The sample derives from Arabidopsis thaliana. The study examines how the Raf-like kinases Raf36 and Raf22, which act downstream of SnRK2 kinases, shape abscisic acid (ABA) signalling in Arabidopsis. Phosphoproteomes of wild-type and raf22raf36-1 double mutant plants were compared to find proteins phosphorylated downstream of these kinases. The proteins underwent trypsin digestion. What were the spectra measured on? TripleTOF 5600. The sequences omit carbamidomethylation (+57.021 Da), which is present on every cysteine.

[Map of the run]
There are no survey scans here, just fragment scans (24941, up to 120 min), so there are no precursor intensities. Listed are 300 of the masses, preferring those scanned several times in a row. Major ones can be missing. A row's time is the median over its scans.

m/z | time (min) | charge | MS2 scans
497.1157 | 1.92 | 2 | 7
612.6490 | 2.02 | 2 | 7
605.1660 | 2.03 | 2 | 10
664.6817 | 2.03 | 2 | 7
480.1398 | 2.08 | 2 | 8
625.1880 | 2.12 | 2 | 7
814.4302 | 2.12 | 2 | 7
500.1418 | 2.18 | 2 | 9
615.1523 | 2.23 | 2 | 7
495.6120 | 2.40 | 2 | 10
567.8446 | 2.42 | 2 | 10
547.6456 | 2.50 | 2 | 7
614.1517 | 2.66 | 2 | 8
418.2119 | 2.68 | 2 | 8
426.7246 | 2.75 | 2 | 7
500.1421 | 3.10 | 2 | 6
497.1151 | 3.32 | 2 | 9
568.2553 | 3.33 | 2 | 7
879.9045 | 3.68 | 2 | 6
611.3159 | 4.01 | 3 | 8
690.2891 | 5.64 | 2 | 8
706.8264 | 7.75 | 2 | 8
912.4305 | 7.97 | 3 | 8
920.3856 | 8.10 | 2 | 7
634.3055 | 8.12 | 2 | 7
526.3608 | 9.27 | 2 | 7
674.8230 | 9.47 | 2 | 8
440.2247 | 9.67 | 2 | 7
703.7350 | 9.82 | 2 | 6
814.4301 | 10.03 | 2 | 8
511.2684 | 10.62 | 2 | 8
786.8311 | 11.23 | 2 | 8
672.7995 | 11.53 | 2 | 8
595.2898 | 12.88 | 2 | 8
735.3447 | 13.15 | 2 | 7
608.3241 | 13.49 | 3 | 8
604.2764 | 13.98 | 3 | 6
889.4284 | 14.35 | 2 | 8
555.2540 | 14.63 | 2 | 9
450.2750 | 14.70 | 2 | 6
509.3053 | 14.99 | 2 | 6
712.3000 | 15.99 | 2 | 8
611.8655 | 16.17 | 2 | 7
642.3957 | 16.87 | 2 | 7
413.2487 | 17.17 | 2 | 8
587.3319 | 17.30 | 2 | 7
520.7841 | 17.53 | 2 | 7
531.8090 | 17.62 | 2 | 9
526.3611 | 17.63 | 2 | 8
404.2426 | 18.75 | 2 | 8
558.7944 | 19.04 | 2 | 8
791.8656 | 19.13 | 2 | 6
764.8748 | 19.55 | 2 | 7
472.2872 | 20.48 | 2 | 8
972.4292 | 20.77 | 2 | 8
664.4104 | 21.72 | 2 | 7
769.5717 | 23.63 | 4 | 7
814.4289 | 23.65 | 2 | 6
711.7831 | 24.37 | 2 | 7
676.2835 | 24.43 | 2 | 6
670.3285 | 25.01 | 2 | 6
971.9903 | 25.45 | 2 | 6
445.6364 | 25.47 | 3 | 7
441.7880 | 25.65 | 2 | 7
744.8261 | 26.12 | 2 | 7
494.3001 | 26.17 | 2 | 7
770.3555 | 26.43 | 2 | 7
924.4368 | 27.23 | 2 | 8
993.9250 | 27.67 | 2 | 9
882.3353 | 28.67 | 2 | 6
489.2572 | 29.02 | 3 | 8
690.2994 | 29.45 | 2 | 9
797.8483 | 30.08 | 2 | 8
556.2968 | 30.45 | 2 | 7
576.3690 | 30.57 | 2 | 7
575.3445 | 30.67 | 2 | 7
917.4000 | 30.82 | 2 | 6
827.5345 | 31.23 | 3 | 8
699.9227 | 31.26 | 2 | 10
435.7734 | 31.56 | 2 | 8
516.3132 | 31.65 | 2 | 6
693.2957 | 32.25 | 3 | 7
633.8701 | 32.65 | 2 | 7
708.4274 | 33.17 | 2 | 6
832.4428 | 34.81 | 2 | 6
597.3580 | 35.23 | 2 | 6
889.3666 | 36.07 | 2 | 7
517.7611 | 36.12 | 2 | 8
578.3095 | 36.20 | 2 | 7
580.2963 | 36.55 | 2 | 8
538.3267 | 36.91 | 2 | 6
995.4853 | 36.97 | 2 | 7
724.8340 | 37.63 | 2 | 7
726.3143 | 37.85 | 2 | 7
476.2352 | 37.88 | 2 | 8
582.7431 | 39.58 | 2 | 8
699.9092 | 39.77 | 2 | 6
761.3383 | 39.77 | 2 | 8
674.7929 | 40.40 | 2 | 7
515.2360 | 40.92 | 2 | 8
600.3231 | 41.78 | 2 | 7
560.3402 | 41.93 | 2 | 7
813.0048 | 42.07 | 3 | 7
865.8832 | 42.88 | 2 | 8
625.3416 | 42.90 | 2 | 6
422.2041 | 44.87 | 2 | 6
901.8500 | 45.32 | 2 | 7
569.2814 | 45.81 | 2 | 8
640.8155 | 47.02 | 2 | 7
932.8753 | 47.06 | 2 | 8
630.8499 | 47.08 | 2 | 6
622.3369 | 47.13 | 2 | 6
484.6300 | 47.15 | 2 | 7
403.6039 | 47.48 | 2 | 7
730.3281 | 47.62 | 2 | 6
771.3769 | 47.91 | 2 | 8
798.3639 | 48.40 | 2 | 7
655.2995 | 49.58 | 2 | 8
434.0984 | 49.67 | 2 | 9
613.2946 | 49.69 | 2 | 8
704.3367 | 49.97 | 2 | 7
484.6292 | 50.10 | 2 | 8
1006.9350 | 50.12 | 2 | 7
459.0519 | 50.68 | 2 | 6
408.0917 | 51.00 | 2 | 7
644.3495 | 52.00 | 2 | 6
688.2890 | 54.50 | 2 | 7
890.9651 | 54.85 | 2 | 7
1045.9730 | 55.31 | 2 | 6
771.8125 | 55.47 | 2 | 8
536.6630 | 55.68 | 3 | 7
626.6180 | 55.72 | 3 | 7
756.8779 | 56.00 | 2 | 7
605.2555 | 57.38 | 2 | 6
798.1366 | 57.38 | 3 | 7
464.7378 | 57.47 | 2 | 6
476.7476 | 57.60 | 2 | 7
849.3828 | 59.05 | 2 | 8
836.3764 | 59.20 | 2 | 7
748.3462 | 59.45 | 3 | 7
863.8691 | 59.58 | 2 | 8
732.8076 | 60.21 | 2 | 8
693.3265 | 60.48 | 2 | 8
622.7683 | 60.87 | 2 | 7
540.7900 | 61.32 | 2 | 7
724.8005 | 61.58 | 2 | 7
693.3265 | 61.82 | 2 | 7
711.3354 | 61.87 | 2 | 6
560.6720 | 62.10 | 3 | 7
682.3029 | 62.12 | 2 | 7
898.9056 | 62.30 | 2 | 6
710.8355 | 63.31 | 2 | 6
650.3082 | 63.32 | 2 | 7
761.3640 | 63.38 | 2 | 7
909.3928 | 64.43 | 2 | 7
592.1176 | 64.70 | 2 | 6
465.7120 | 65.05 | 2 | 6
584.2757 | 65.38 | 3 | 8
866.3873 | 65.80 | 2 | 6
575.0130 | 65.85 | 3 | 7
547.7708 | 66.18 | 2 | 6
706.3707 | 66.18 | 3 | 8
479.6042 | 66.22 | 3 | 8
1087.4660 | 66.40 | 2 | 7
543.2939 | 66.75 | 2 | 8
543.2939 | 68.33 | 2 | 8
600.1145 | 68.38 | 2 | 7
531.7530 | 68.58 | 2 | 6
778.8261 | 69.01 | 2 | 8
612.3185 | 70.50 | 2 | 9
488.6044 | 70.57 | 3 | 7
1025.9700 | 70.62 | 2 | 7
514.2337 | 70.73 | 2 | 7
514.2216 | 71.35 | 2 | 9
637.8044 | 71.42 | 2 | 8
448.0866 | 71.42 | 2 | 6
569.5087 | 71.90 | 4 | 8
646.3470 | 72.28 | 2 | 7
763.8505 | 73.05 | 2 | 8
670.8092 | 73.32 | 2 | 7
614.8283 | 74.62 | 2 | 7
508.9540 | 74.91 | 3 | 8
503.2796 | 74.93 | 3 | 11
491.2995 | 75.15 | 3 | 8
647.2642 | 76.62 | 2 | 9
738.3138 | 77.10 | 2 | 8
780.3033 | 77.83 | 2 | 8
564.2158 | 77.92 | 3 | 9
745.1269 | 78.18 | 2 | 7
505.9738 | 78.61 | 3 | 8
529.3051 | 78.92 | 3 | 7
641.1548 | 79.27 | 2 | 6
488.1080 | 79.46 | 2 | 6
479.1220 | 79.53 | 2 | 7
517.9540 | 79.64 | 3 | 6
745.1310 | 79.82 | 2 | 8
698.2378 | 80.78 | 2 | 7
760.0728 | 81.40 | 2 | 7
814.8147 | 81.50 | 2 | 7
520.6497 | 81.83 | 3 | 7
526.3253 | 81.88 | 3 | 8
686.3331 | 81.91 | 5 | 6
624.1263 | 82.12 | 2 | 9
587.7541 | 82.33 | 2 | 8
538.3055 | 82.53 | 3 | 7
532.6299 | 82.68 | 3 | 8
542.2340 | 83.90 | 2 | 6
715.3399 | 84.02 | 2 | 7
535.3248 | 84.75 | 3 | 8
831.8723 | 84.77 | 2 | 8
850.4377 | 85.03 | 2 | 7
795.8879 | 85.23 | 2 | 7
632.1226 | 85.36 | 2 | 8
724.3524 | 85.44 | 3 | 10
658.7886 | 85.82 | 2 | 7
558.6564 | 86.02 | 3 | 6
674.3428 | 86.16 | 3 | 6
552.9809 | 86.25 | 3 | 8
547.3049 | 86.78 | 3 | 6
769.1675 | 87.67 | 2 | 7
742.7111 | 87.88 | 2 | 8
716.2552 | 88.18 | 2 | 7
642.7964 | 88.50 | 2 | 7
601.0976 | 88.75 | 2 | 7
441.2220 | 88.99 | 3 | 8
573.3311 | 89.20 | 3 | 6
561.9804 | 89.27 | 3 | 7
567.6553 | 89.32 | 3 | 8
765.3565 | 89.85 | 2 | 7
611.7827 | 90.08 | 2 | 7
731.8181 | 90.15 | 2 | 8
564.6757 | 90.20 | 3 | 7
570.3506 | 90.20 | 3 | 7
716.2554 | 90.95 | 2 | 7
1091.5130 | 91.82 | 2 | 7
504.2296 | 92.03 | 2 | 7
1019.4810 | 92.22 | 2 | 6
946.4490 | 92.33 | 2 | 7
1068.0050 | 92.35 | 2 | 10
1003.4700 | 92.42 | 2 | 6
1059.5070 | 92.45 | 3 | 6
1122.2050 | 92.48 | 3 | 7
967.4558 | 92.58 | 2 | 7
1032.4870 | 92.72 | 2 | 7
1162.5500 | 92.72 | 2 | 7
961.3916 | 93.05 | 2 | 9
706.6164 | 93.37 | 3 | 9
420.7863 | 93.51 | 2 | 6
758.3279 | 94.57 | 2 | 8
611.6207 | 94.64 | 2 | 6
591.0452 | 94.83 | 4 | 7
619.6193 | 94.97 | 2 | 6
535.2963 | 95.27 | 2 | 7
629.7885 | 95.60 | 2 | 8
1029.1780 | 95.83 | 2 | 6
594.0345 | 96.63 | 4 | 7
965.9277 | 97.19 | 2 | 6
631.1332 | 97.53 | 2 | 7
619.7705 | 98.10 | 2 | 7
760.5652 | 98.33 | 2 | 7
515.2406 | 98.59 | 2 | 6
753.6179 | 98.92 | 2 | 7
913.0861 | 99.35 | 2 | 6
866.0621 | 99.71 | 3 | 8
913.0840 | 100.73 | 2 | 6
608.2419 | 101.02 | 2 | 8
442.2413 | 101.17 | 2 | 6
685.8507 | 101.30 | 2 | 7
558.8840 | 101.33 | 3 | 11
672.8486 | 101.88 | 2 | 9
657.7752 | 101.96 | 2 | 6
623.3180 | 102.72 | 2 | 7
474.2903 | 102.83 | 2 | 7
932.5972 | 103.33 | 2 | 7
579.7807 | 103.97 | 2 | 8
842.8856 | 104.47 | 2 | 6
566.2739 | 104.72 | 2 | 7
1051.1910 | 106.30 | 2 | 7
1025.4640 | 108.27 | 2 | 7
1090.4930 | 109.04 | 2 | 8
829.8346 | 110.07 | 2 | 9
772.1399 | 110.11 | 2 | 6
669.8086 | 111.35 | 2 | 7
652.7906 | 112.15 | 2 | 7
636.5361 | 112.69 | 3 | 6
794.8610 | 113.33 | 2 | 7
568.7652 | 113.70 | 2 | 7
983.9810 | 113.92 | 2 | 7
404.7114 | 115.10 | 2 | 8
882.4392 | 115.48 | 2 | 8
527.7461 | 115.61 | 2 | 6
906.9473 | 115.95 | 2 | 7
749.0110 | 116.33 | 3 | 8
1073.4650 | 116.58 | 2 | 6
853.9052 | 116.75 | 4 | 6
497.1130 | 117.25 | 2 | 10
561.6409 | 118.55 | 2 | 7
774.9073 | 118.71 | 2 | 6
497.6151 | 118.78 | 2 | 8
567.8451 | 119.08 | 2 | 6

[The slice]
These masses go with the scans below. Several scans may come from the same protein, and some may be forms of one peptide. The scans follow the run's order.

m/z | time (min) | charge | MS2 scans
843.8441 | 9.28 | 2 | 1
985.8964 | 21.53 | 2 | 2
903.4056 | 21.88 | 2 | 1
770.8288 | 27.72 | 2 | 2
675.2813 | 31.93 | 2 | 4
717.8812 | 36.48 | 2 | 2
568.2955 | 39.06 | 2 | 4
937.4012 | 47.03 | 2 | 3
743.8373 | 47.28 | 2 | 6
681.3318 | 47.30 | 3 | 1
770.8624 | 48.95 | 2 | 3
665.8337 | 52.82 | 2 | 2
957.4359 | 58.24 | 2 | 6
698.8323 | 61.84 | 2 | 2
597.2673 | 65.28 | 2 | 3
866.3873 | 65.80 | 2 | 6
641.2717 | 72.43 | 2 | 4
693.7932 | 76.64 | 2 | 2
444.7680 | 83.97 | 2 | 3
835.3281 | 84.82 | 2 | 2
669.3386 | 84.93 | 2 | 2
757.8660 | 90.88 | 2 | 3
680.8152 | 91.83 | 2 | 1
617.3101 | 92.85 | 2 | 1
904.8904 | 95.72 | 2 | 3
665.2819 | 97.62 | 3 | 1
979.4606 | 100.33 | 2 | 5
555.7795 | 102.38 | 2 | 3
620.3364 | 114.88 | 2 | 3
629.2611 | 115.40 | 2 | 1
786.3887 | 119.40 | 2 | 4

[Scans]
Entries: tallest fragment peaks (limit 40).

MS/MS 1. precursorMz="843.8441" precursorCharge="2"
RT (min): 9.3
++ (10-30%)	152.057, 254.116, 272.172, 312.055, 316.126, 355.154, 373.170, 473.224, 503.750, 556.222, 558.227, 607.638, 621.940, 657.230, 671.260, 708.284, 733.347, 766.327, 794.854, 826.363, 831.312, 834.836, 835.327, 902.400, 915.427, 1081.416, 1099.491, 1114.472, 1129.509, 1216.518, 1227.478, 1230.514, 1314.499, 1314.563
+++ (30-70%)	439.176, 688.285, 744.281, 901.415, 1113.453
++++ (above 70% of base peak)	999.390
What each peak is: 272.172 (y2) | 439.176 (y3) | 657.230 (y5) | 744.281 (y6) | 831.312 (y7) | 999.390 (y9) | 1113.453 (y10) | 1227.478 (y11) | 1314.499 (y12) | 708.284 (y13 2+) | 373.170 (b4) | 688.285 (b7) | 901.415 (y9-H3PO4) | 1129.509 (y11-H3PO4) | 1216.518 (y12-H3PO4) | 254.116 (b3-H2O) | 355.154 (b4-H2O) | 671.260 (b7-NH3) | 1230.514 (b13-H2O) | 794.854 (prec-H3PO4 2+) | 834.836 (prec-H2O 2+) | 835.327 (prec-NH3 2+) | 316.126 (SNN internal)
What it could be:
1. (+42.01)-ASATSNNPASSSMS(+79.97)PR - 0.85
2. (+42.01)-ASATSNNPASSS(+79.97)MSPR - 0.05
From: La-related protein 1C (LARP1C, Q94K80)

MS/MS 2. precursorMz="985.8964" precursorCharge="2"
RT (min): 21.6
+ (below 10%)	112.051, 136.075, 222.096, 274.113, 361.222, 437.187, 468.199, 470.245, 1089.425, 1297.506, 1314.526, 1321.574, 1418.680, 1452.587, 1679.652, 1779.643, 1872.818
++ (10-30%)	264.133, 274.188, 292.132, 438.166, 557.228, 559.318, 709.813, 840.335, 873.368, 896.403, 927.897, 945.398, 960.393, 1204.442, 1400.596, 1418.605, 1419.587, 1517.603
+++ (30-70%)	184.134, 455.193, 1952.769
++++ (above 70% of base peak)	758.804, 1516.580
What each peak is: 274.188 (y2) | 361.222 (y3) | 559.318 (y5) | 873.368 (y7) | 960.393 (y8) | 1089.425 (y9) | 1204.442 (y10) | 1516.580 (y13) | 758.804 (y13 2+) | 1679.652 (y14) | 840.335 (y14 2+) | 292.132 (b2) | 455.193 (b3) | 1314.526 (y11-H2O) | 1321.574 (y12-H3PO4) | 1418.605 (y13-H3PO4) | 709.813 (y13-H3PO4 2+) | 437.187 (b3-H2O) | 438.166 (b3-NH3) | 1779.643 (b15-NH3) | 264.133 (a2) | 136.075 (immonium Y)
What it could be:
1. QYYPSQDESM(+15.99)S(+79.97)PTSVR - 0.75
2. QYYPSQDES(+79.97)M(+15.99)SPTSVR - 0.25
From: Protein NAP1 (NAP1, Q5S2C4)

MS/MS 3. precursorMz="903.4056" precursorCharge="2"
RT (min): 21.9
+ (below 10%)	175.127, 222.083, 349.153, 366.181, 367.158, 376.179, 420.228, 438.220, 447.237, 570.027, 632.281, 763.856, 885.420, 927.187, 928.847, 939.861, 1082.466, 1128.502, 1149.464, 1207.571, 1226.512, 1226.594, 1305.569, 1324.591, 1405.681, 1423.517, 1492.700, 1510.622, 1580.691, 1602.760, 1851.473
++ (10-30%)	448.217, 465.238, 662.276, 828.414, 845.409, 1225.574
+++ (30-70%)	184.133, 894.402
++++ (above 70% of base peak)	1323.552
What each peak is: 828.414 (y7) | 1082.466 (y9) | 1226.512 (y11) | 1323.552 (y12) | 662.276 (y12 2+) | 1580.691 (y15) | 1225.574 (y12-H3PO4) | 1305.569 (y12-H2O) | 366.181 (b4-H2O) | 367.158 (b4-NH3) | 465.238 (b5-H2O) | 894.402 (prec-H2O 2+)
What it could be:
1. QPASVPGSSS(+79.97)PVENVDR - 0.65
2. QPASVPGSS(+79.97)SPVENVDR - 0.15
3. none of these - 0.20
From: Pre-mRNA-processing protein 40B (PRP40B, F4JCC1)

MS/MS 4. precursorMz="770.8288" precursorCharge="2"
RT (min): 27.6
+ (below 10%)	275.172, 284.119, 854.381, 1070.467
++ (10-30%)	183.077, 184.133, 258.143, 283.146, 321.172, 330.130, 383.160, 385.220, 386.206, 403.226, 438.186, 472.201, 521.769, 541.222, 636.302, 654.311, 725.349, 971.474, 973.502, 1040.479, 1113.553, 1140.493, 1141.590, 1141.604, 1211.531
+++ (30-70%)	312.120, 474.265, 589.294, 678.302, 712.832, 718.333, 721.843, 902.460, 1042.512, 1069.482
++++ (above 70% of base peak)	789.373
What each peak is: 275.172 (y2) | 403.226 (y3) | 474.265 (y4) | 589.294 (y5) | 718.333 (y6) | 789.373 (y7) | 902.460 (y8) | 1140.493 (y10) | 1211.531 (y11) | 330.130 (b3) | 472.201 (b5) | 258.143 (y2-NH3) | 385.220 (y3-H2O) | 386.206 (y3-NH3) | 971.474 (y9-H3PO4) | 1042.512 (y10-H3PO4) | 521.769 (y10-H3PO4 2+) | 1113.553 (y11-H3PO4) | 183.077 (b2-H2O) | 312.120 (b3-H2O) | 383.160 (b4-H2O) | 541.222 (b6-H3PO4) | 654.311 (b7-H3PO4) | 725.349 (b8-H3PO4) | 854.381 (b9-H3PO4) | 721.843 (prec-H3PO4 2+)
What it could be:
1. EAEAAS(+79.97)LAEDAQQK - 0.99
From: Protein PLASTID TRANSCRIPTIONALLY ACTIVE 16, chloroplastic (PTAC16, Q9STF2)

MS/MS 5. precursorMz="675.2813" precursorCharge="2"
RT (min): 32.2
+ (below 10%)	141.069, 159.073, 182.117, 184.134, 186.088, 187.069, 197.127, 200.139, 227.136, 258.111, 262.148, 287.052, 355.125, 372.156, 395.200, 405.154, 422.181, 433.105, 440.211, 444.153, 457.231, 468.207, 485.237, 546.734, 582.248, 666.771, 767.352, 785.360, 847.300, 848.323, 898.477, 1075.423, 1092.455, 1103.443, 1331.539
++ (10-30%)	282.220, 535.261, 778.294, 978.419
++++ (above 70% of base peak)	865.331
What each peak is: 262.148 (y2) | 422.181 (y3) | 535.261 (y4) | 778.294 (y5) | 865.331 (y6) | 978.419 (y7) | 1092.455 (y8) | 546.734 (y8 2+) | 582.248 (y9 2+) | 187.069 (b2) | 258.111 (b3) | 372.156 (b4) | 485.237 (b5) | 405.154 (y3-NH3) | 847.300 (y6-H2O) | 1075.423 (y8-NH3) | 355.125 (b4-NH3) | 468.207 (b5-NH3) | 666.771 (prec-NH3 2+) | 186.088 (AN internal) | 444.153 (ISY(+79.97) internal)
What it could be:
1. GEANISY(+79.97)ICSR - 0.99
From: Shaggy-related protein kinase zeta (ASK6, Q39010) (or a close relative)

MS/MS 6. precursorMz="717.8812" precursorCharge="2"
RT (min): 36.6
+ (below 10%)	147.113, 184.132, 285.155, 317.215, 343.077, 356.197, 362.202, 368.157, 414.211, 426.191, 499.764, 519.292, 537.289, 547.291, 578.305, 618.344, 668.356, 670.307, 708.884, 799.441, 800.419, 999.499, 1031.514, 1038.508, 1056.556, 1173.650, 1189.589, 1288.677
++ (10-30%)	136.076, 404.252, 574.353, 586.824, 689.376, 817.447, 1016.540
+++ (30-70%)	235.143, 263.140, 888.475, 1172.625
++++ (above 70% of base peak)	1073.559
What each peak is: 147.113 (y1) | 317.215 (y3) | 404.252 (y4) | 574.353 (y6) | 689.376 (y7) | 817.447 (y8) | 888.475 (y9) | 1016.540 (y10) | 1073.559 (y11) | 537.289 (y11 2+) | 1172.625 (y12) | 586.824 (y12 2+) | 668.356 (y13 2+) | 263.140 (b2) | 362.202 (b3) | 547.291 (b5) | 1031.514 (b10) | 1189.589 (b12) | 1288.677 (b13) | 799.441 (y8-H2O) | 800.419 (y8-NH3) | 999.499 (y10-NH3) | 499.764 (y10-H2O 2+) | 578.305 (y12-NH3 2+) | 235.143 (a2) | 519.292 (a5) | 708.884 (prec-H2O 2+) | 285.155 (VGQ internal) | 136.076 (immonium Y)
What it could be:
1. VYVGQAQDGISAVK - 0.99
From: PYK10-binding protein 1 (PBP1, O04314) (or a close relative)

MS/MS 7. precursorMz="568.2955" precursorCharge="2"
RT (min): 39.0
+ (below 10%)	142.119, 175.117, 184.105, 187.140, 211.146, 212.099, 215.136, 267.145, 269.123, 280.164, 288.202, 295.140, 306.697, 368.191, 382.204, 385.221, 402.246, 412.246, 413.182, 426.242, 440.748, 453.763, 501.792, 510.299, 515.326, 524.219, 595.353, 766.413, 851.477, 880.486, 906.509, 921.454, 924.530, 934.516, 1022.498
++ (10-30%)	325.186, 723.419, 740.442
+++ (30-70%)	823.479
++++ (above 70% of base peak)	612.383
What each peak is: 175.117 (y1) | 288.202 (y2) | 402.246 (y3) | 515.326 (y4) | 612.383 (y5) | 306.697 (y5 2+) | 740.442 (y6) | 921.454 (y7) | 1022.498 (y8) | 215.136 (b2) | 524.219 (b4) | 385.221 (y3-NH3) | 595.353 (y5-NH3) | 723.419 (y6-NH3) | 823.479 (y7-H3PO4) | 412.246 (y7-H3PO4 2+) | 924.530 (y8-H3PO4) | 426.242 (b4-H3PO4) | 211.146 (PI internal) | 325.186 (PIN internal)
What it could be:
1. ITT(+79.97)QPINIR - 0.99
From: Dormancy-associated protein 1 (DRM1, B9DGG8)

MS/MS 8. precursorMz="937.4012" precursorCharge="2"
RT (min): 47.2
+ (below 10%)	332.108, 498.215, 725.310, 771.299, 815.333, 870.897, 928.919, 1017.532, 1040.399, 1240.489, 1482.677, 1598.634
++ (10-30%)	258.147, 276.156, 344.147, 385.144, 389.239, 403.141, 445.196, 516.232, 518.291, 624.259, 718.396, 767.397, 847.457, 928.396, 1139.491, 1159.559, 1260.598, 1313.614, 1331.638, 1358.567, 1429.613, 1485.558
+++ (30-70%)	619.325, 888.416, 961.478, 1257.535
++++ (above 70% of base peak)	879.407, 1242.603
What each peak is: 276.156 (y2) | 389.239 (y3) | 518.291 (y4) | 619.325 (y5) | 718.396 (y6) | 847.457 (y7) | 961.478 (y8) | 1257.535 (y10) | 1358.567 (y11) | 1429.613 (y12) | 344.147 (b3) | 445.196 (b4) | 516.232 (b5) | 1485.558 (b13) | 1598.634 (b14) | 258.147 (y2-H2O) | 1159.559 (y10-H3PO4) | 1240.489 (y10-NH3) | 1260.598 (y11-H3PO4) | 1331.638 (y12-H3PO4) | 498.215 (b5-H2O) | 815.333 (b8-H3PO4) | 888.416 (prec-H3PO4 2+) | 928.396 (prec-H2O 2+) | 332.108 (DDT internal)
What it could be:
1. IDDTATS(+79.97)ENEVTEIEK - 0.98
From: HEAT repeat-containing protein (ESP4, Q9M033)

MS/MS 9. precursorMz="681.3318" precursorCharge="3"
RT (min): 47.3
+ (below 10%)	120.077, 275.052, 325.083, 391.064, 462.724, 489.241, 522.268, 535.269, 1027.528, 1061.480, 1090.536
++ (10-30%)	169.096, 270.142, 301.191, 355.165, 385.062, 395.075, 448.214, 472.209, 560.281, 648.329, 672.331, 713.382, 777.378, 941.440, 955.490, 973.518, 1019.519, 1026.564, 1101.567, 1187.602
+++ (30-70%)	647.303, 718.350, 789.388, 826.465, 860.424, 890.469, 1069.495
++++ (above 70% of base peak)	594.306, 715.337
What each peak is: 489.241 (y4) | 560.281 (y5) | 718.350 (y7) | 789.388 (y8) | 860.424 (y9) | 973.518 (y10) | 1101.567 (y11) | 715.337 (b6) | 941.440 (b8) | 1069.495 (b9) | 777.378 (b15 2+) | 955.490 (y10-H2O) | 355.165 (PEQ internal)
What it could be:
1. DRVETNPEQLAAASAQADR - 0.99
From: At1g80210/F18B13_28 (BRCC36A, Q8RW94)

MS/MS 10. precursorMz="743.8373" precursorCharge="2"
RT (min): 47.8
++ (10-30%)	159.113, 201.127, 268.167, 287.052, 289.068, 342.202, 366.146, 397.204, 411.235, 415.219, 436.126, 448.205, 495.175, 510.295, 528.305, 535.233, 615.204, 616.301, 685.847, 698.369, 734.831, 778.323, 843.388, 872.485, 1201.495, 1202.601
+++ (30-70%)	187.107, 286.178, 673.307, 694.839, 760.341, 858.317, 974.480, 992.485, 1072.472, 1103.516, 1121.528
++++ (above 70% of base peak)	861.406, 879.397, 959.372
What each peak is: 448.205 (y4) | 615.204 (y5) | 858.317 (y8) | 959.372 (y9) | 1072.472 (y10) | 1201.495 (y11) | 187.107 (b2) | 286.178 (b3) | 415.219 (b4) | 528.305 (b5) | 872.485 (b9) | 616.301 (y6-H3PO4) | 673.307 (y7-H3PO4) | 760.341 (y8-H3PO4) | 861.406 (y9-H3PO4) | 974.480 (y10-H3PO4) | 1103.516 (y11-H3PO4) | 1202.601 (y12-H3PO4) | 268.167 (b3-H2O) | 397.204 (b4-H2O) | 510.295 (b5-H2O) | 698.369 (b7-H2O) | 159.113 (a2) | 694.839 (prec-H3PO4 2+) | 734.831 (prec-H2O 2+) | 342.202 (VEL internal)
What it could be:
1. SVVELTSGVS(+79.97)EDGK - 0.98
From: Oligouridylate-binding protein 1B (UBP1B, Q9LQI9)

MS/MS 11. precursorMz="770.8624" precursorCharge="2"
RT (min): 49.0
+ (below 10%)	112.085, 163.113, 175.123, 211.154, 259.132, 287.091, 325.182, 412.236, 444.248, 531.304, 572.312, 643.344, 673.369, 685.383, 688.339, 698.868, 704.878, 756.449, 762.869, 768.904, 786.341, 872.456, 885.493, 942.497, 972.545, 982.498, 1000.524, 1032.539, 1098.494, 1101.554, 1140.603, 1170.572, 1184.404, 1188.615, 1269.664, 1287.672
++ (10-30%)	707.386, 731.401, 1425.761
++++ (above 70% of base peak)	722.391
What each peak is: none made
What it could be: none found

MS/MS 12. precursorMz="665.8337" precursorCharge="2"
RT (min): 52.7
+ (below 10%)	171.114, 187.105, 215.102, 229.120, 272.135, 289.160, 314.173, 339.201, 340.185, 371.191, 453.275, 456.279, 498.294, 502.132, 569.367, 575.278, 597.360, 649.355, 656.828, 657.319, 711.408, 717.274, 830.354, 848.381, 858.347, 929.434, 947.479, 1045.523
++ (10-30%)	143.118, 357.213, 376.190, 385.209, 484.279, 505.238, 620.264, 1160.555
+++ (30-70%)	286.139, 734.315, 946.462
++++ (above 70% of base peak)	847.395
What each peak is: 289.160 (y2) | 376.190 (y3) | 505.238 (y4) | 620.264 (y5) | 734.315 (y6) | 847.395 (y7) | 946.462 (y8) | 1045.523 (y9) | 1160.555 (y10) | 171.114 (b2) | 286.139 (b3) | 385.209 (b4) | 484.279 (b5) | 597.360 (b6) | 711.408 (b7) | 272.135 (y2-NH3) | 717.274 (y6-NH3) | 830.354 (y7-NH3) | 929.434 (y8-NH3) | 143.118 (a2) | 357.213 (a4) | 456.279 (a5) | 569.367 (a6) | 656.828 (prec-H2O 2+) | 657.319 (prec-NH3 2+) | 215.102 (DV internal) | 229.120 (ID internal) | 314.173 (DVV internal)
What it could be:
1. GIDVVLNDESNR - 0.99
From: Heat shock 70 kDa protein 14 (HSP70-14, Q9S7C0) (or a close relative)

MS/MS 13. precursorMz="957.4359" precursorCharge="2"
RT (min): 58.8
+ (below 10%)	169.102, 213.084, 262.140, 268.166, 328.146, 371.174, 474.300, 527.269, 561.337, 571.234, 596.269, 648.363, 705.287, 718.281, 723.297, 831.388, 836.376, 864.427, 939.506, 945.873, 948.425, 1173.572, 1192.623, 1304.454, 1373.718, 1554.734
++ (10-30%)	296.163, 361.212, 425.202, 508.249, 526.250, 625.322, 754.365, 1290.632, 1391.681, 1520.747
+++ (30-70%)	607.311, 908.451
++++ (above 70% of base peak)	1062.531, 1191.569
What each peak is: none made
What it could be: no peptide assigned

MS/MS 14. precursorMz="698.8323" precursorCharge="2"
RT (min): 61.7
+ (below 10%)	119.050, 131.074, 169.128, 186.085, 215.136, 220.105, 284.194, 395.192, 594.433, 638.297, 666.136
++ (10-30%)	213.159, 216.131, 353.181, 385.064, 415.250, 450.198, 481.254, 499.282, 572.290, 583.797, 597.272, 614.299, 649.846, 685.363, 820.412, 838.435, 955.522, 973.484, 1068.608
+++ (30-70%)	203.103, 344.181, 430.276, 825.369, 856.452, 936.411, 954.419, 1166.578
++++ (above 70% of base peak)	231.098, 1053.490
What each peak is: 597.272 (y5) | 825.369 (y7) | 954.419 (y8) | 1053.490 (y9) | 1166.578 (y10) | 583.797 (y10 2+) | 231.098 (b2) | 344.181 (b3) | 572.290 (b5) | 685.363 (b6) | 216.131 (y2-H2O) | 499.282 (y5-H3PO4) | 856.452 (y8-H3PO4) | 936.411 (y8-H2O) | 955.522 (y9-H3PO4) | 1068.608 (y10-H3PO4) | 203.103 (a2) | 649.846 (prec-H3PO4 2+) | 213.159 (IV internal)
What it could be:
1. TEIVELDS(+79.97)PVSK - 0.80
2. TEIVELDSPVS(+79.97)K - 0.20
From: Uncharacterized protein T15M6.22 (T15M6.22, Q9C6G1)

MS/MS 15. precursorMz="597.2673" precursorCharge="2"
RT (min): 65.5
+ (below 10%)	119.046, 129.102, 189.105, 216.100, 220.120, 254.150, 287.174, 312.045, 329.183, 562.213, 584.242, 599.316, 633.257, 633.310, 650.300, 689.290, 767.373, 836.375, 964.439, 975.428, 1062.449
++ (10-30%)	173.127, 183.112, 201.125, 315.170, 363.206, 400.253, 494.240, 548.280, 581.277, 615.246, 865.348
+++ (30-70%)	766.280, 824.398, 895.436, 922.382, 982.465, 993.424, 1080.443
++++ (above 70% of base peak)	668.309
What each peak is: 766.280 (y6) | 865.348 (y7) | 922.382 (y8) | 993.424 (y9) | 1080.443 (y10) | 201.125 (b2) | 329.183 (b4) | 129.102 (y1-H2O) | 363.206 (y3-H3PO4) | 494.240 (y4-H3PO4) | 581.277 (y5-H3PO4) | 668.309 (y6-H3PO4) | 767.373 (y7-H3PO4) | 824.398 (y8-H3PO4) | 895.436 (y9-H3PO4) | 982.465 (y10-H3PO4) | 1062.449 (y10-H2O) | 183.112 (b2-H2O) | 254.150 (b3-H2O) | 173.127 (a2) | 548.280 (prec-H3PO4 2+) | 216.100 (SAG internal) | 315.170 (SAGV internal)
What it could be:
1. ISAGVSSMS(+79.97)FK - 0.98
From: TOM1-like protein 1 (TOL1, Q9LFL3)

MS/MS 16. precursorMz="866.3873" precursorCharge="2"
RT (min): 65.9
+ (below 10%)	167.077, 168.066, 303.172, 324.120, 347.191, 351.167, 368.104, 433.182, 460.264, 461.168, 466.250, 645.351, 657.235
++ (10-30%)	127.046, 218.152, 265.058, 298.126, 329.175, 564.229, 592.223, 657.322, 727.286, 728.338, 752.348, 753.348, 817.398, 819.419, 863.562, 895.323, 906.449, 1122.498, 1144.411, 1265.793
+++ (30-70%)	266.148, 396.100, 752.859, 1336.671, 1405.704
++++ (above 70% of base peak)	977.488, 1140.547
What each peak is: 218.152 (y2) | 347.191 (y3) | 645.351 (y6) | 819.419 (y8) | 906.449 (y9) | 977.488 (y10) | 1140.547 (y11) | 1336.671 (y13) | 752.348 (y14 2+) | 396.100 (b3) | 592.223 (b5) | 1405.704 (y14-H3PO4) | 298.126 (b3-H3PO4) | 728.338 (b7-H3PO4) | 368.104 (a3) | 817.398 (prec-H3PO4 2+) | 265.058 (PS(+79.97) internal)
What it could be:
1. MPS(+79.97)PVYASSSNALEAK - 0.99
From: Protein kinase superfamily protein (AN1_LOCUS10583, A0A654F213)

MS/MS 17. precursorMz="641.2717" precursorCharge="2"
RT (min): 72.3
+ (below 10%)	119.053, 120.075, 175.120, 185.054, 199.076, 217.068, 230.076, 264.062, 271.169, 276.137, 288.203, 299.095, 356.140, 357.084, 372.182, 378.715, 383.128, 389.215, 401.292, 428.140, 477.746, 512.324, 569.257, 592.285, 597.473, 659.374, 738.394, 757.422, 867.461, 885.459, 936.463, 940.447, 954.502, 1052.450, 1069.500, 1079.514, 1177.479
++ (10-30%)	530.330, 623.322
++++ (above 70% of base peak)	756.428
What each peak is: 175.120 (y1) | 288.203 (y2) | 401.292 (y3) | 530.330 (y4) | 659.374 (y5) | 756.428 (y6) | 378.715 (y6 2+) | 885.459 (y7) | 1052.450 (y8) | 230.076 (b2) | 512.324 (y4-H2O) | 867.461 (y7-H2O) | 954.502 (y8-H3PO4) | 477.746 (y8-H3PO4 2+) | 1069.500 (y9-H3PO4) | 299.095 (b3-H3PO4) | 428.140 (b4-H3PO4) | 592.285 (prec-H3PO4 2+)
What it could be:
1. NDS(+79.97)EPEELLR - 0.99
From: COP1-interacting protein 7 (CIP7, O80386)

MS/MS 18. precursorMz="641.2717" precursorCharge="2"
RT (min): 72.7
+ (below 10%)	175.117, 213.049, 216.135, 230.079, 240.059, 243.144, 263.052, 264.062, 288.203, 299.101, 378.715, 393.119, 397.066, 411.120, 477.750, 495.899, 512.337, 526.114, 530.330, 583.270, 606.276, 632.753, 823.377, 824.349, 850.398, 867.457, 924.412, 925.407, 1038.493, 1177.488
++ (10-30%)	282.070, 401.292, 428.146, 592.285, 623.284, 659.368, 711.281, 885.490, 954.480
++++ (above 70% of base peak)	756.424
Same precursor as scan 17 and at about the same time. Shared peaks include scan 17's b2, y1, y2, y3, y4, y5, y6 and y6 2+.
What each peak is: 175.117 (y1) | 288.203 (y2) | 401.292 (y3) | 530.330 (y4) | 659.368 (y5) | 756.424 (y6) | 378.715 (y6 2+) | 230.079 (b2) | 526.114 (b4) | 867.457 (y7-H2O) | 954.480 (y8-H3PO4) | 477.750 (y8-H3PO4 2+) | 213.049 (b2-NH3) | 299.101 (b3-H3PO4) | 428.146 (b4-H3PO4) | 592.285 (prec-H3PO4 2+) | 632.753 (prec-NH3 2+)
What it could be:
1. NDS(+79.97)EPEELLR - 0.99
From: COP1-interacting protein 7 (CIP7, O80386)

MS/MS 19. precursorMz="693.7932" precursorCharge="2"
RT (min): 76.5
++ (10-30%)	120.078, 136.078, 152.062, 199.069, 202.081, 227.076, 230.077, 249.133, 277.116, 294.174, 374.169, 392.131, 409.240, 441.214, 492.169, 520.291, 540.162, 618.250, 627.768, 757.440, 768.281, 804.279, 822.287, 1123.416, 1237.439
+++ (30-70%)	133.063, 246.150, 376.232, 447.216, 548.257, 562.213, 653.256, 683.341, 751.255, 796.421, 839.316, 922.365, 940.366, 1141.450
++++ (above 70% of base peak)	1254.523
What each peak is: 133.063 (y1) | 246.150 (y2) | 447.216 (y4) | 548.257 (y5) | 277.116 (b2) | 653.256 (b5) | 768.281 (b6) | 839.316 (b7) | 940.366 (b8) | 1141.450 (b10) | 1254.523 (b11) | 751.255 (b6-NH3) | 822.287 (b7-NH3) | 922.365 (b8-H2O) | 1123.416 (b10-H2O) | 202.081 (SN internal) | 230.077 (DN internal) | 374.169 (ATSN internal) | 492.169 (DNFD internal)
What it could be:
1. FEDNFDATSNLN - 0.99
From: Oxygen-evolving enhancer protein 2-1, chloroplastic (PSBP1, Q42029)

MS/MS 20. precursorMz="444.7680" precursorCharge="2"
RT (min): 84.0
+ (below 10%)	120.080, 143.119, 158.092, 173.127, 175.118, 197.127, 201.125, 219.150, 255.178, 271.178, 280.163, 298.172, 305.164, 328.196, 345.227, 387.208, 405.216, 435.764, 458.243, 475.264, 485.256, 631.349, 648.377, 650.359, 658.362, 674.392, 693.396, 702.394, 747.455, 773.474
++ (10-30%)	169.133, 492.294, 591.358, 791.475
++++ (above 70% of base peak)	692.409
What each peak is: 175.118 (y1) | 345.227 (y3) | 492.294 (y4) | 591.358 (y5) | 692.409 (y6) | 791.475 (y7) | 197.127 (b2) | 298.172 (b3) | 158.092 (y1-NH3) | 271.178 (y2-NH3) | 328.196 (y3-NH3) | 475.264 (y4-NH3) | 674.392 (y6-H2O) | 773.474 (y7-H2O) | 280.163 (b3-H2O) | 169.133 (a2) | 435.764 (prec-H2O 2+) | 120.080 (immonium F)
What it could be:
1. PVTVFGIR - 0.99
From: Glyceraldehyde-3-phosphate dehydrogenase GAPC2, cytosolic (GAPC2, Q9FX54) (or a close relative)

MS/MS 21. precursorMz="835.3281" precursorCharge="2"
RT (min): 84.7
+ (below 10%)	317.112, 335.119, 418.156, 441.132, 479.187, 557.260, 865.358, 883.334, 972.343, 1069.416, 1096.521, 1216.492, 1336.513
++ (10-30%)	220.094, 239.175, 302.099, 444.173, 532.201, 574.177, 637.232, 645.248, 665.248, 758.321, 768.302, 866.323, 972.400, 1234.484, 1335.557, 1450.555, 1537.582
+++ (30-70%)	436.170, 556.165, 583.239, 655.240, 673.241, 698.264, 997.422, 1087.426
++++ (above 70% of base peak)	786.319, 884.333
What each peak is: 220.094 (y2) | 335.119 (y3) | 436.170 (y4) | 583.239 (y5) | 698.264 (y6) | 884.333 (y8) | 997.422 (y9) | 574.177 (b7) | 673.241 (b8) | 786.319 (b9) | 972.400 (b11) | 1087.426 (b12) | 1234.484 (b13) | 1335.557 (b14) | 1450.555 (b15) | 1537.582 (b16) | 317.112 (y3-H2O) | 418.156 (y4-H2O) | 866.323 (y8-H2O) | 441.132 (b6-H2O) | 556.165 (b7-H2O) | 655.240 (b8-H2O) | 768.302 (b9-H2O) | 883.334 (b10-H2O) | 1069.416 (b12-H2O) | 1216.492 (b13-H2O) | 645.248 (a8) | 302.099 (DAD internal)
What it could be:
1. GGDN(+0.98)GGDVIDADFTDSN - 0.90
From: Heat shock 70 kDa protein 7, chloroplastic (HSP70-7, Q9LTX9)

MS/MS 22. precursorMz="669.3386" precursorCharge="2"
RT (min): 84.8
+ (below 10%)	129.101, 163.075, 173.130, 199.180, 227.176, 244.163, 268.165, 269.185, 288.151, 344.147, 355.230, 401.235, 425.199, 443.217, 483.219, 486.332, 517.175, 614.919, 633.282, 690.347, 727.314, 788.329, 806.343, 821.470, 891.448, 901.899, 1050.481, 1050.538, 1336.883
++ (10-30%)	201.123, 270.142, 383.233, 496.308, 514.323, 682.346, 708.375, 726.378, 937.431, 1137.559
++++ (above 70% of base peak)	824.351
What each peak is: 244.163 (y2) | 727.314 (y6) | 824.351 (y7) | 937.431 (y8) | 1050.538 (y9) | 1137.559 (y10) | 201.123 (b2) | 288.151 (b3) | 401.235 (b4) | 514.323 (b5) | 129.101 (y1-H2O) | 726.378 (y7-H3PO4) | 806.343 (y7-H2O) | 270.142 (b3-H2O) | 383.233 (b4-H2O) | 496.308 (b5-H2O) | 173.130 (a2) | 199.180 (LL-CO internal) | 227.176 (LL internal)
What it could be:
1. SLSLLPSQTS(+79.97)PK - 0.80
2. SLSLLPSQT(+79.97)SPK - 0.10
3. SLSLLPS(+79.97)QTSPK - 0.05
From: Protein-tyrosine-phosphatase MKP1 (MKP1, Q9C5S1)

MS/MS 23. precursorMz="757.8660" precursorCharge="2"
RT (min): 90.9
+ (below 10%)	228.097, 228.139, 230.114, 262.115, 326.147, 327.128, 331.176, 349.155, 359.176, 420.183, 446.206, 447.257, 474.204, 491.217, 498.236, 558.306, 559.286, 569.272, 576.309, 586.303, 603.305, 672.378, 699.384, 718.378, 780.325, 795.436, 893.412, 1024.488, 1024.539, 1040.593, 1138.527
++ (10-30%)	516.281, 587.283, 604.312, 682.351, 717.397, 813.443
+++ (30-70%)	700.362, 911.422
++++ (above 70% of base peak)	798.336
What each peak is: 447.257 (y5) | 798.336 (y8) | 911.422 (y9) | 1024.488 (y10) | 230.114 (b3) | 491.217 (b5) | 604.312 (b6) | 717.397 (b7) | 516.281 (y6-H3PO4) | 603.305 (y7-H3PO4) | 780.325 (y8-H2O) | 813.443 (y9-H3PO4) | 893.412 (y9-H2O) | 1040.593 (y11-H3PO4) | 359.176 (b4-H2O) | 474.204 (b5-NH3) | 586.303 (b6-H2O) | 587.283 (b6-NH3) | 699.384 (b7-H2O) | 700.362 (b7-NH3)
What it could be:
1. AASFNIIPSS(+79.97)TGAAK - 0.75
2. AASFNIIPS(+79.97)STGAAK - 0.20
From: Glyceraldehyde-3-phosphate dehydrogenase GAPC2, cytosolic (GAPC2, Q9FX54) (or a close relative)

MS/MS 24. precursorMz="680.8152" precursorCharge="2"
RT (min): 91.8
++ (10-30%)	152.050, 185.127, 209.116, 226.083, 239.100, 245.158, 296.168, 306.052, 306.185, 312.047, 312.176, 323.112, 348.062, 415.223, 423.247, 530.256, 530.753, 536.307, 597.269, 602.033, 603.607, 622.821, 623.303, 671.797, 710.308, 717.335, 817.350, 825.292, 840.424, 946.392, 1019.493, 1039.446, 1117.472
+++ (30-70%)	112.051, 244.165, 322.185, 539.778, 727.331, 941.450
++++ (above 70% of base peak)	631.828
What each peak is: 244.165 (y2) | 415.223 (y4) | 530.256 (y5) | 1039.446 (y9) | 185.127 (b2) | 322.185 (b3) | 536.307 (b5) | 946.392 (b8) | 1117.472 (b10) | 727.331 (y7-H3PO4) | 840.424 (y8-H3PO4) | 941.450 (y9-H3PO4) | 539.778 (y10-H3PO4 2+) | 1019.493 (b10-H3PO4) | 631.828 (prec-H3PO4 2+) | 671.797 (prec-H2O 2+)
What it could be:
1. LAHTLS(+79.97)QDGNPK - 0.99
From: Peroxisome biogenesis protein 5 (PEX5, Q9FMA3)

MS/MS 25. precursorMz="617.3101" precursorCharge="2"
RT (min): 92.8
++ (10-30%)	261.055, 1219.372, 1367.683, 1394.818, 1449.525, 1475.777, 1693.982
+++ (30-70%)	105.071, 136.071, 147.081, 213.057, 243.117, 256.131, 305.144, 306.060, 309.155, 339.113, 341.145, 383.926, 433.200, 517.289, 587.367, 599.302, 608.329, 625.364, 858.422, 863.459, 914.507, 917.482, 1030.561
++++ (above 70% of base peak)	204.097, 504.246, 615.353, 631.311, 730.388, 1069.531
What each peak is: 204.097 (y2) | 305.144 (y3) | 433.200 (y5) | 504.246 (y6) | 863.459 (y9) | 631.311 (b6) | 730.388 (b7) | 858.422 (b9) | 1069.531 (b12-H2O)
What it could be:
1. DPGTIFVAGATGQ - 0.99
From: Protein PLASTID TRANSCRIPTIONALLY ACTIVE 16, chloroplastic (PTAC16, Q9STF2)

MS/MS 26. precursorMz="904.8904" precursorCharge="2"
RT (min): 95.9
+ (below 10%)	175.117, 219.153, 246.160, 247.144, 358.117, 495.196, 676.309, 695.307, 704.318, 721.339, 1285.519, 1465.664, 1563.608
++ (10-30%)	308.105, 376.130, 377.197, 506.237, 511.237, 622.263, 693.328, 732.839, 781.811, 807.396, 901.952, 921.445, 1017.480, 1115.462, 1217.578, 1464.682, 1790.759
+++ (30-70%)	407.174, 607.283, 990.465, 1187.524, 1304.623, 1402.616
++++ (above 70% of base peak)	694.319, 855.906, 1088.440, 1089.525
What each peak is: 175.117 (y1) | 246.160 (y2) | 377.197 (y3) | 506.237 (y4) | 607.283 (y5) | 694.319 (y6) | 807.396 (y7) | 921.445 (y8) | 1088.440 (y9) | 1187.524 (y10) | 1402.616 (y12) | 781.811 (y13 2+) | 247.144 (b2) | 407.174 (b3) | 622.263 (b5) | 721.339 (b6) | 1115.462 (b9) | 1563.608 (b13) | 676.309 (y6-H2O) | 990.465 (y9-H3PO4) | 1089.525 (y10-H3PO4) | 1217.578 (y11-H3PO4) | 1304.623 (y12-H3PO4) | 1464.682 (y13-H3PO4) | 732.839 (y13-H3PO4 2+) | 704.318 (b6-NH3) | 1017.480 (b9-H3PO4) | 1285.519 (b11-H2O) | 1465.664 (b13-H3PO4) | 219.153 (a2) | 855.906 (prec-H3PO4 2+) | 308.105 (FC internal) | 358.117 (CSQ-H2O internal) | 376.130 (CSQ internal)
What it could be:
1. VFCSQVS(+79.97)NLSTEMAR - 0.99
From: Enhancer of mRNA-decapping protein 4 (VCS, Q9LTT8)

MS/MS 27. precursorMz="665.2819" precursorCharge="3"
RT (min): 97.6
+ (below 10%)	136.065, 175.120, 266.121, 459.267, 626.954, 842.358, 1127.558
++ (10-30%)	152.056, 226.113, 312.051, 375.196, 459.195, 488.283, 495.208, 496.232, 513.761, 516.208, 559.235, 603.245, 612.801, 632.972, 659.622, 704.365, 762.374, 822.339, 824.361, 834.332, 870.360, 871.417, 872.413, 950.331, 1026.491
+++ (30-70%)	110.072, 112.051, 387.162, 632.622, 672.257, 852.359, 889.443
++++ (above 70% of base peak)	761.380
What each peak is: 175.120 (y1) | 375.196 (y3) | 488.283 (y4) | 704.365 (y6) | 761.380 (y7) | 889.443 (y8) | 1026.491 (y9) | 513.761 (y9 2+) | 1127.558 (y10) | 612.801 (y11 2+) | 387.162 (b3) | 516.208 (b4) | 603.245 (b5) | 871.417 (y8-H2O) | 872.413 (y8-NH3) | 672.257 (b6-H3PO4) | 870.360 (b8-H3PO4) | 950.331 (b8-H2O) | 632.622 (prec-H3PO4 3+) | 659.622 (prec-NH3 3+) | 110.072 (immonium H)
What it could be:
1. RDDESS(+79.97)PTHQGSELAER - 0.95
From: non-specific serine/threonine protein kinase (At2g31010, A0A178VVL1)

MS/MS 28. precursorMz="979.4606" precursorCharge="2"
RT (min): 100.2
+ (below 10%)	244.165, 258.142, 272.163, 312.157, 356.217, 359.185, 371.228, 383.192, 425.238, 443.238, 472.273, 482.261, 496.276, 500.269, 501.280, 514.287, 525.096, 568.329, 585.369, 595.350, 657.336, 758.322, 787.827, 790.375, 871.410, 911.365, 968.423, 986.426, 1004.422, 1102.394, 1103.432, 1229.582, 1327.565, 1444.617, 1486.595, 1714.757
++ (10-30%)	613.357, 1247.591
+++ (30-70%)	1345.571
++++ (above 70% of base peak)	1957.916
What each peak is: 244.165 (y2) | 472.273 (y4) | 1345.571 (y12) | 1444.617 (y13) | 356.217 (b3) | 514.287 (b5) | 613.357 (b6) | 1714.757 (b16) | 1247.591 (y12-H3PO4) | 1327.565 (y12-H2O) | 425.238 (b4-H2O) | 496.276 (b5-H2O) | 595.350 (b6-H2O) | 1957.916 (prec) | 258.142 (SAV internal) | 371.228 (LSAV internal)
What it could be:
1. LELSAVPSSYSS(+79.97)GQLDPK - 0.30
2. LELSAVPSSYS(+79.97)SGQLDPK - 0.30
3. LELSAVPSS(+79.97)YSSGQLDPK - 0.20
4. LELSAVPS(+79.97)SYSSGQLDPK - 0.05
5. none of these - 0.15
From: glucose-6-phosphate 1-epimerase (At5g57330, A0A178UC08)

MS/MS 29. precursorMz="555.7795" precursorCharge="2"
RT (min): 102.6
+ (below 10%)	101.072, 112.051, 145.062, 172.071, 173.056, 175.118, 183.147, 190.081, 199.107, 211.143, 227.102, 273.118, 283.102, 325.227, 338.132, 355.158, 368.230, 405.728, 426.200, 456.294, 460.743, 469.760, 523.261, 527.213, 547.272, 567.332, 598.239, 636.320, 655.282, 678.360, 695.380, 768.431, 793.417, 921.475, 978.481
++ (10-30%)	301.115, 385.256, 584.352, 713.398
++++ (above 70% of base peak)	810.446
What each peak is: 175.118 (y1) | 385.256 (y3) | 456.294 (y4) | 584.352 (y5) | 713.398 (y6) | 810.446 (y7) | 405.728 (y7 2+) | 469.760 (y8 2+) | 173.056 (b2) | 301.115 (b3) | 527.213 (b5) | 368.230 (y3-NH3) | 567.332 (y5-NH3) | 695.380 (y6-H2O) | 793.417 (y7-NH3) | 921.475 (y8-NH3) | 283.102 (b3-H2O) | 145.062 (a2) | 273.118 (a3) | 547.272 (prec-NH3 2+) | 199.107 (PE-CO internal) | 211.143 (PL internal) | 227.102 (PE internal) | 426.200 (PEQA internal) | 101.072 (immonium Q)
What it could be:
1. N(+0.98)GQPEQAPLR - 0.99
From: PYK10-binding protein 1 (PBP1, O04314)

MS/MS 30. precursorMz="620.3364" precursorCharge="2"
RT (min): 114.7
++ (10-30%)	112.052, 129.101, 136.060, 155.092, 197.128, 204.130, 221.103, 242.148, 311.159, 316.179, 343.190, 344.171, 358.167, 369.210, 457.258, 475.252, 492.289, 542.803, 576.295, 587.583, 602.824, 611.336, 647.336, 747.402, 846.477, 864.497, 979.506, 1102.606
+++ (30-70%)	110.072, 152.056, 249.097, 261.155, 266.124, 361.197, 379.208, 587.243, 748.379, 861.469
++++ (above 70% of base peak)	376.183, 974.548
What each peak is: 261.155 (y3) | 376.183 (y4) | 475.252 (y5) | 576.295 (y6) | 647.336 (y7) | 748.379 (y8) | 861.469 (y9) | 974.548 (y10) | 1102.606 (y11) | 266.124 (b2) | 379.208 (b3) | 492.289 (b4) | 864.497 (b8) | 979.506 (b9) | 129.101 (y1-H2O) | 542.803 (y11-H2O 2+) | 249.097 (b2-NH3) | 361.197 (b3-H2O) | 747.402 (b7-H2O) | 846.477 (b8-H2O) | 611.336 (prec-H2O 2+) | 242.148 (QL internal) | 110.072 (immonium H)
What it could be:
1. HQLITATVN(+0.98)GGK - 0.99
From: Oxygen-evolving enhancer protein 2-1, chloroplastic (PSBP1, Q42029) (or a close relative)

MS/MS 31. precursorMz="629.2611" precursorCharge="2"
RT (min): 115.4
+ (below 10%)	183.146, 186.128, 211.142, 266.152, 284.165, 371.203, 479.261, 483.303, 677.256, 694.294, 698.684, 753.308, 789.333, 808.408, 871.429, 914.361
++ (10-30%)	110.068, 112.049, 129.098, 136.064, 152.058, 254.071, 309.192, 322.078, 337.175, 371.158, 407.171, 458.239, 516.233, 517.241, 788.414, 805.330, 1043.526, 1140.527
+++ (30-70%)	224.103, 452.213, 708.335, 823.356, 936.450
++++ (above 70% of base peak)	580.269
What each peak is: 371.203 (y3) | 458.239 (y4) | 708.335 (y6) | 823.356 (y7) | 936.450 (y8) | 322.078 (b3) | 224.103 (b3-H3PO4) | 452.213 (b5-H3PO4) | 789.333 (b8-H3PO4) | 580.269 (prec-H3PO4 2+)
What it could be:
1. S(+79.97)GPLDYSSSHK - 0.99
From: Protein NAP1 (NAP1, Q5S2C4)

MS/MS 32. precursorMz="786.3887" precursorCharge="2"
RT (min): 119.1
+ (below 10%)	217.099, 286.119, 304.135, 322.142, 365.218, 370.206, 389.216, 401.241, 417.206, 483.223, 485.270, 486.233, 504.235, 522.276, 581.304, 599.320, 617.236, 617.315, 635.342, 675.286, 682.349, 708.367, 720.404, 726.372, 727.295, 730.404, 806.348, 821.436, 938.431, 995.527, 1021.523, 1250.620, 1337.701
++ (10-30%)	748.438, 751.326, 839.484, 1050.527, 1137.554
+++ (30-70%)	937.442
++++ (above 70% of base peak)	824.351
What each peak is: 727.295 (y6) | 824.351 (y7) | 937.442 (y8) | 1050.527 (y9) | 1137.554 (y10) | 1250.620 (y11) | 322.142 (b3) | 635.342 (b6) | 748.438 (b7) | 726.372 (y7-H3PO4) | 806.348 (y7-H2O) | 617.315 (y11-NH3 2+) | 217.099 (b2-H2O) | 417.206 (b4-H2O) | 504.235 (b5-H2O) | 730.404 (b7-H2O) | 401.241 (SLSL internal)
What it could be:
1. FSSLSLLPSQTS(+79.97)PK - 0.75
2. FSSLSLLPSQT(+79.97)SPK - 0.10
3. FSSLSLLPS(+79.97)QTSPK - 0.05
From: Protein-tyrosine-phosphatase MKP1 (MKP1, Q9C5S1)

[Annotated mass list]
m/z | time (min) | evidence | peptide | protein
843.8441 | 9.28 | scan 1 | (+42.01)-ASATSNNPASSSMS(+79.97)PR (site uncertain) | LARP1C
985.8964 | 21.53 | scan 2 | QYYPSQDESM(+15.99)S(+79.97)PTSVR (site uncertain) | NAP1
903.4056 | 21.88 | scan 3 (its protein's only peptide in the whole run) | QPASVPGSSS(+79.97)PVENVDR (site uncertain) | PRP40B (rests on one peptide)
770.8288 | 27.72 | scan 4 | EAEAAS(+79.97)LAEDAQQK | PTAC16
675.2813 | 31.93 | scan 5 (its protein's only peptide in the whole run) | GEANISY(+79.97)ICSR | ASK6 (or a close relative) (rests on one peptide)
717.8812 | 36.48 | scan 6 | VYVGQAQDGISAVK | PBP1 (or a close relative)
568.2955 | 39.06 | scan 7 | ITT(+79.97)QPINIR | DRM1
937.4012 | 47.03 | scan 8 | IDDTATS(+79.97)ENEVTEIEK | ESP4
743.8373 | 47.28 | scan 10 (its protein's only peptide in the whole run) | SVVELTSGVS(+79.97)EDGK | UBP1B (rests on one peptide)
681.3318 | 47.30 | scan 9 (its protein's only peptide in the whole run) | DRVETNPEQLAAASAQADR | BRCC36A (rests on one peptide)
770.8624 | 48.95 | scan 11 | not assigned | -
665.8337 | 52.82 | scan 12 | GIDVVLNDESNR | HSP70-14 (or a close relative)
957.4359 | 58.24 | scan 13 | not assigned | -
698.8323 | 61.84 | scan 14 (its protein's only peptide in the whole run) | TEIVELDS(+79.97)PVSK (site uncertain) | T15M6.22 (rests on one peptide)
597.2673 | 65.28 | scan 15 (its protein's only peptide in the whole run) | ISAGVSSMS(+79.97)FK | TOL1 (rests on one peptide)
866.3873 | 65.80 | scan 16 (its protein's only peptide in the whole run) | MPS(+79.97)PVYASSSNALEAK | Protein kinase superfamily protein (A0A654F213) (rests on one peptide)
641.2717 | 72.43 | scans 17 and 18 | NDS(+79.97)EPEELLR | CIP7
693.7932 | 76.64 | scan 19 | FEDNFDATSNLN | PSBP1
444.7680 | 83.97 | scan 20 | PVTVFGIR | GAPC2 (or a close relative)
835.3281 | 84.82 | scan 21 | GGDN(+0.98)GGDVIDADFTDSN | HSP70-7
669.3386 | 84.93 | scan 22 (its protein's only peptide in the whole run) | SLSLLPSQTS(+79.97)PK (site uncertain) | MKP1 (rests on one peptide)
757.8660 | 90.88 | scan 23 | AASFNIIPSS(+79.97)TGAAK (site uncertain) | GAPC2 (or a close relative)
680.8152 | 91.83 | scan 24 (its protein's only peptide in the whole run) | LAHTLS(+79.97)QDGNPK | PEX5 (rests on one peptide)
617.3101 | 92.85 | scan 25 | DPGTIFVAGATGQ | PTAC16
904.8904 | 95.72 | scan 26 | VFCSQVS(+79.97)NLSTEMAR | VCS
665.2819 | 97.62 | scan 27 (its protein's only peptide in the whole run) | RDDESS(+79.97)PTHQGSELAER | non-specific serine/threonine protein kinase (A0A178VVL1) (rests on one peptide)
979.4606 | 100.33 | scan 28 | LELSAVPSSYSS(+79.97)GQLDPK (site uncertain) | glucose-6-phosphate 1-epimerase (A0A178UC08)
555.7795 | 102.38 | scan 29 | N(+0.98)GQPEQAPLR | PBP1
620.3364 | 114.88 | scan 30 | HQLITATVN(+0.98)GGK | PSBP1 (or a close relative)
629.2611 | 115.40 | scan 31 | S(+79.97)GPLDYSSSHK | NAP1
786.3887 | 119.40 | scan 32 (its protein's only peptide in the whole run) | FSSLSLLPSQTS(+79.97)PK (site uncertain) | MKP1 (rests on one peptide)

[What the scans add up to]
- Scans 2 and 31: 2 peptides of Protein NAP1 (NAP1, Q5S2C4). These scans cover residues 6-21 and 1385-1395 of its 1425 residues.
- Scans 4 and 25: 2 peptides of Protein PLASTID TRANSCRIPTIONALLY ACTIVE 16, chloroplastic (PTAC16, Q9STF2). These scans cover residues 90-102 and 390-403 of its 510 residues.
- Scans 6 and 29: 2 peptides of PYK10-binding protein 1 (PBP1, O04314). These scans cover residues 47-56 and 177-190 of its 298 residues. 1 of the peptides could also come from a close relative.
- Scans 19 and 30: 2 peptides of Oxygen-evolving enhancer protein 2-1, chloroplastic (PSBP1, Q42029). These scans cover residues 126-137 and 221-232 of its 263 residues. 1 of the peptides could also come from a close relative.
- Scans 20 and 23: 2 peptides of Glyceraldehyde-3-phosphate dehydrogenase GAPC2, cytosolic (GAPC2, Q9FX54). These scans cover residues 77-84 and 205-219 of its 338 residues. Each could also come from a close relative.
- Scans 22 and 32: 2 peptides of Protein-tyrosine-phosphatase MKP1 (MKP1, Q9C5S1). These scans cover residues 547-560 of its 784 residues.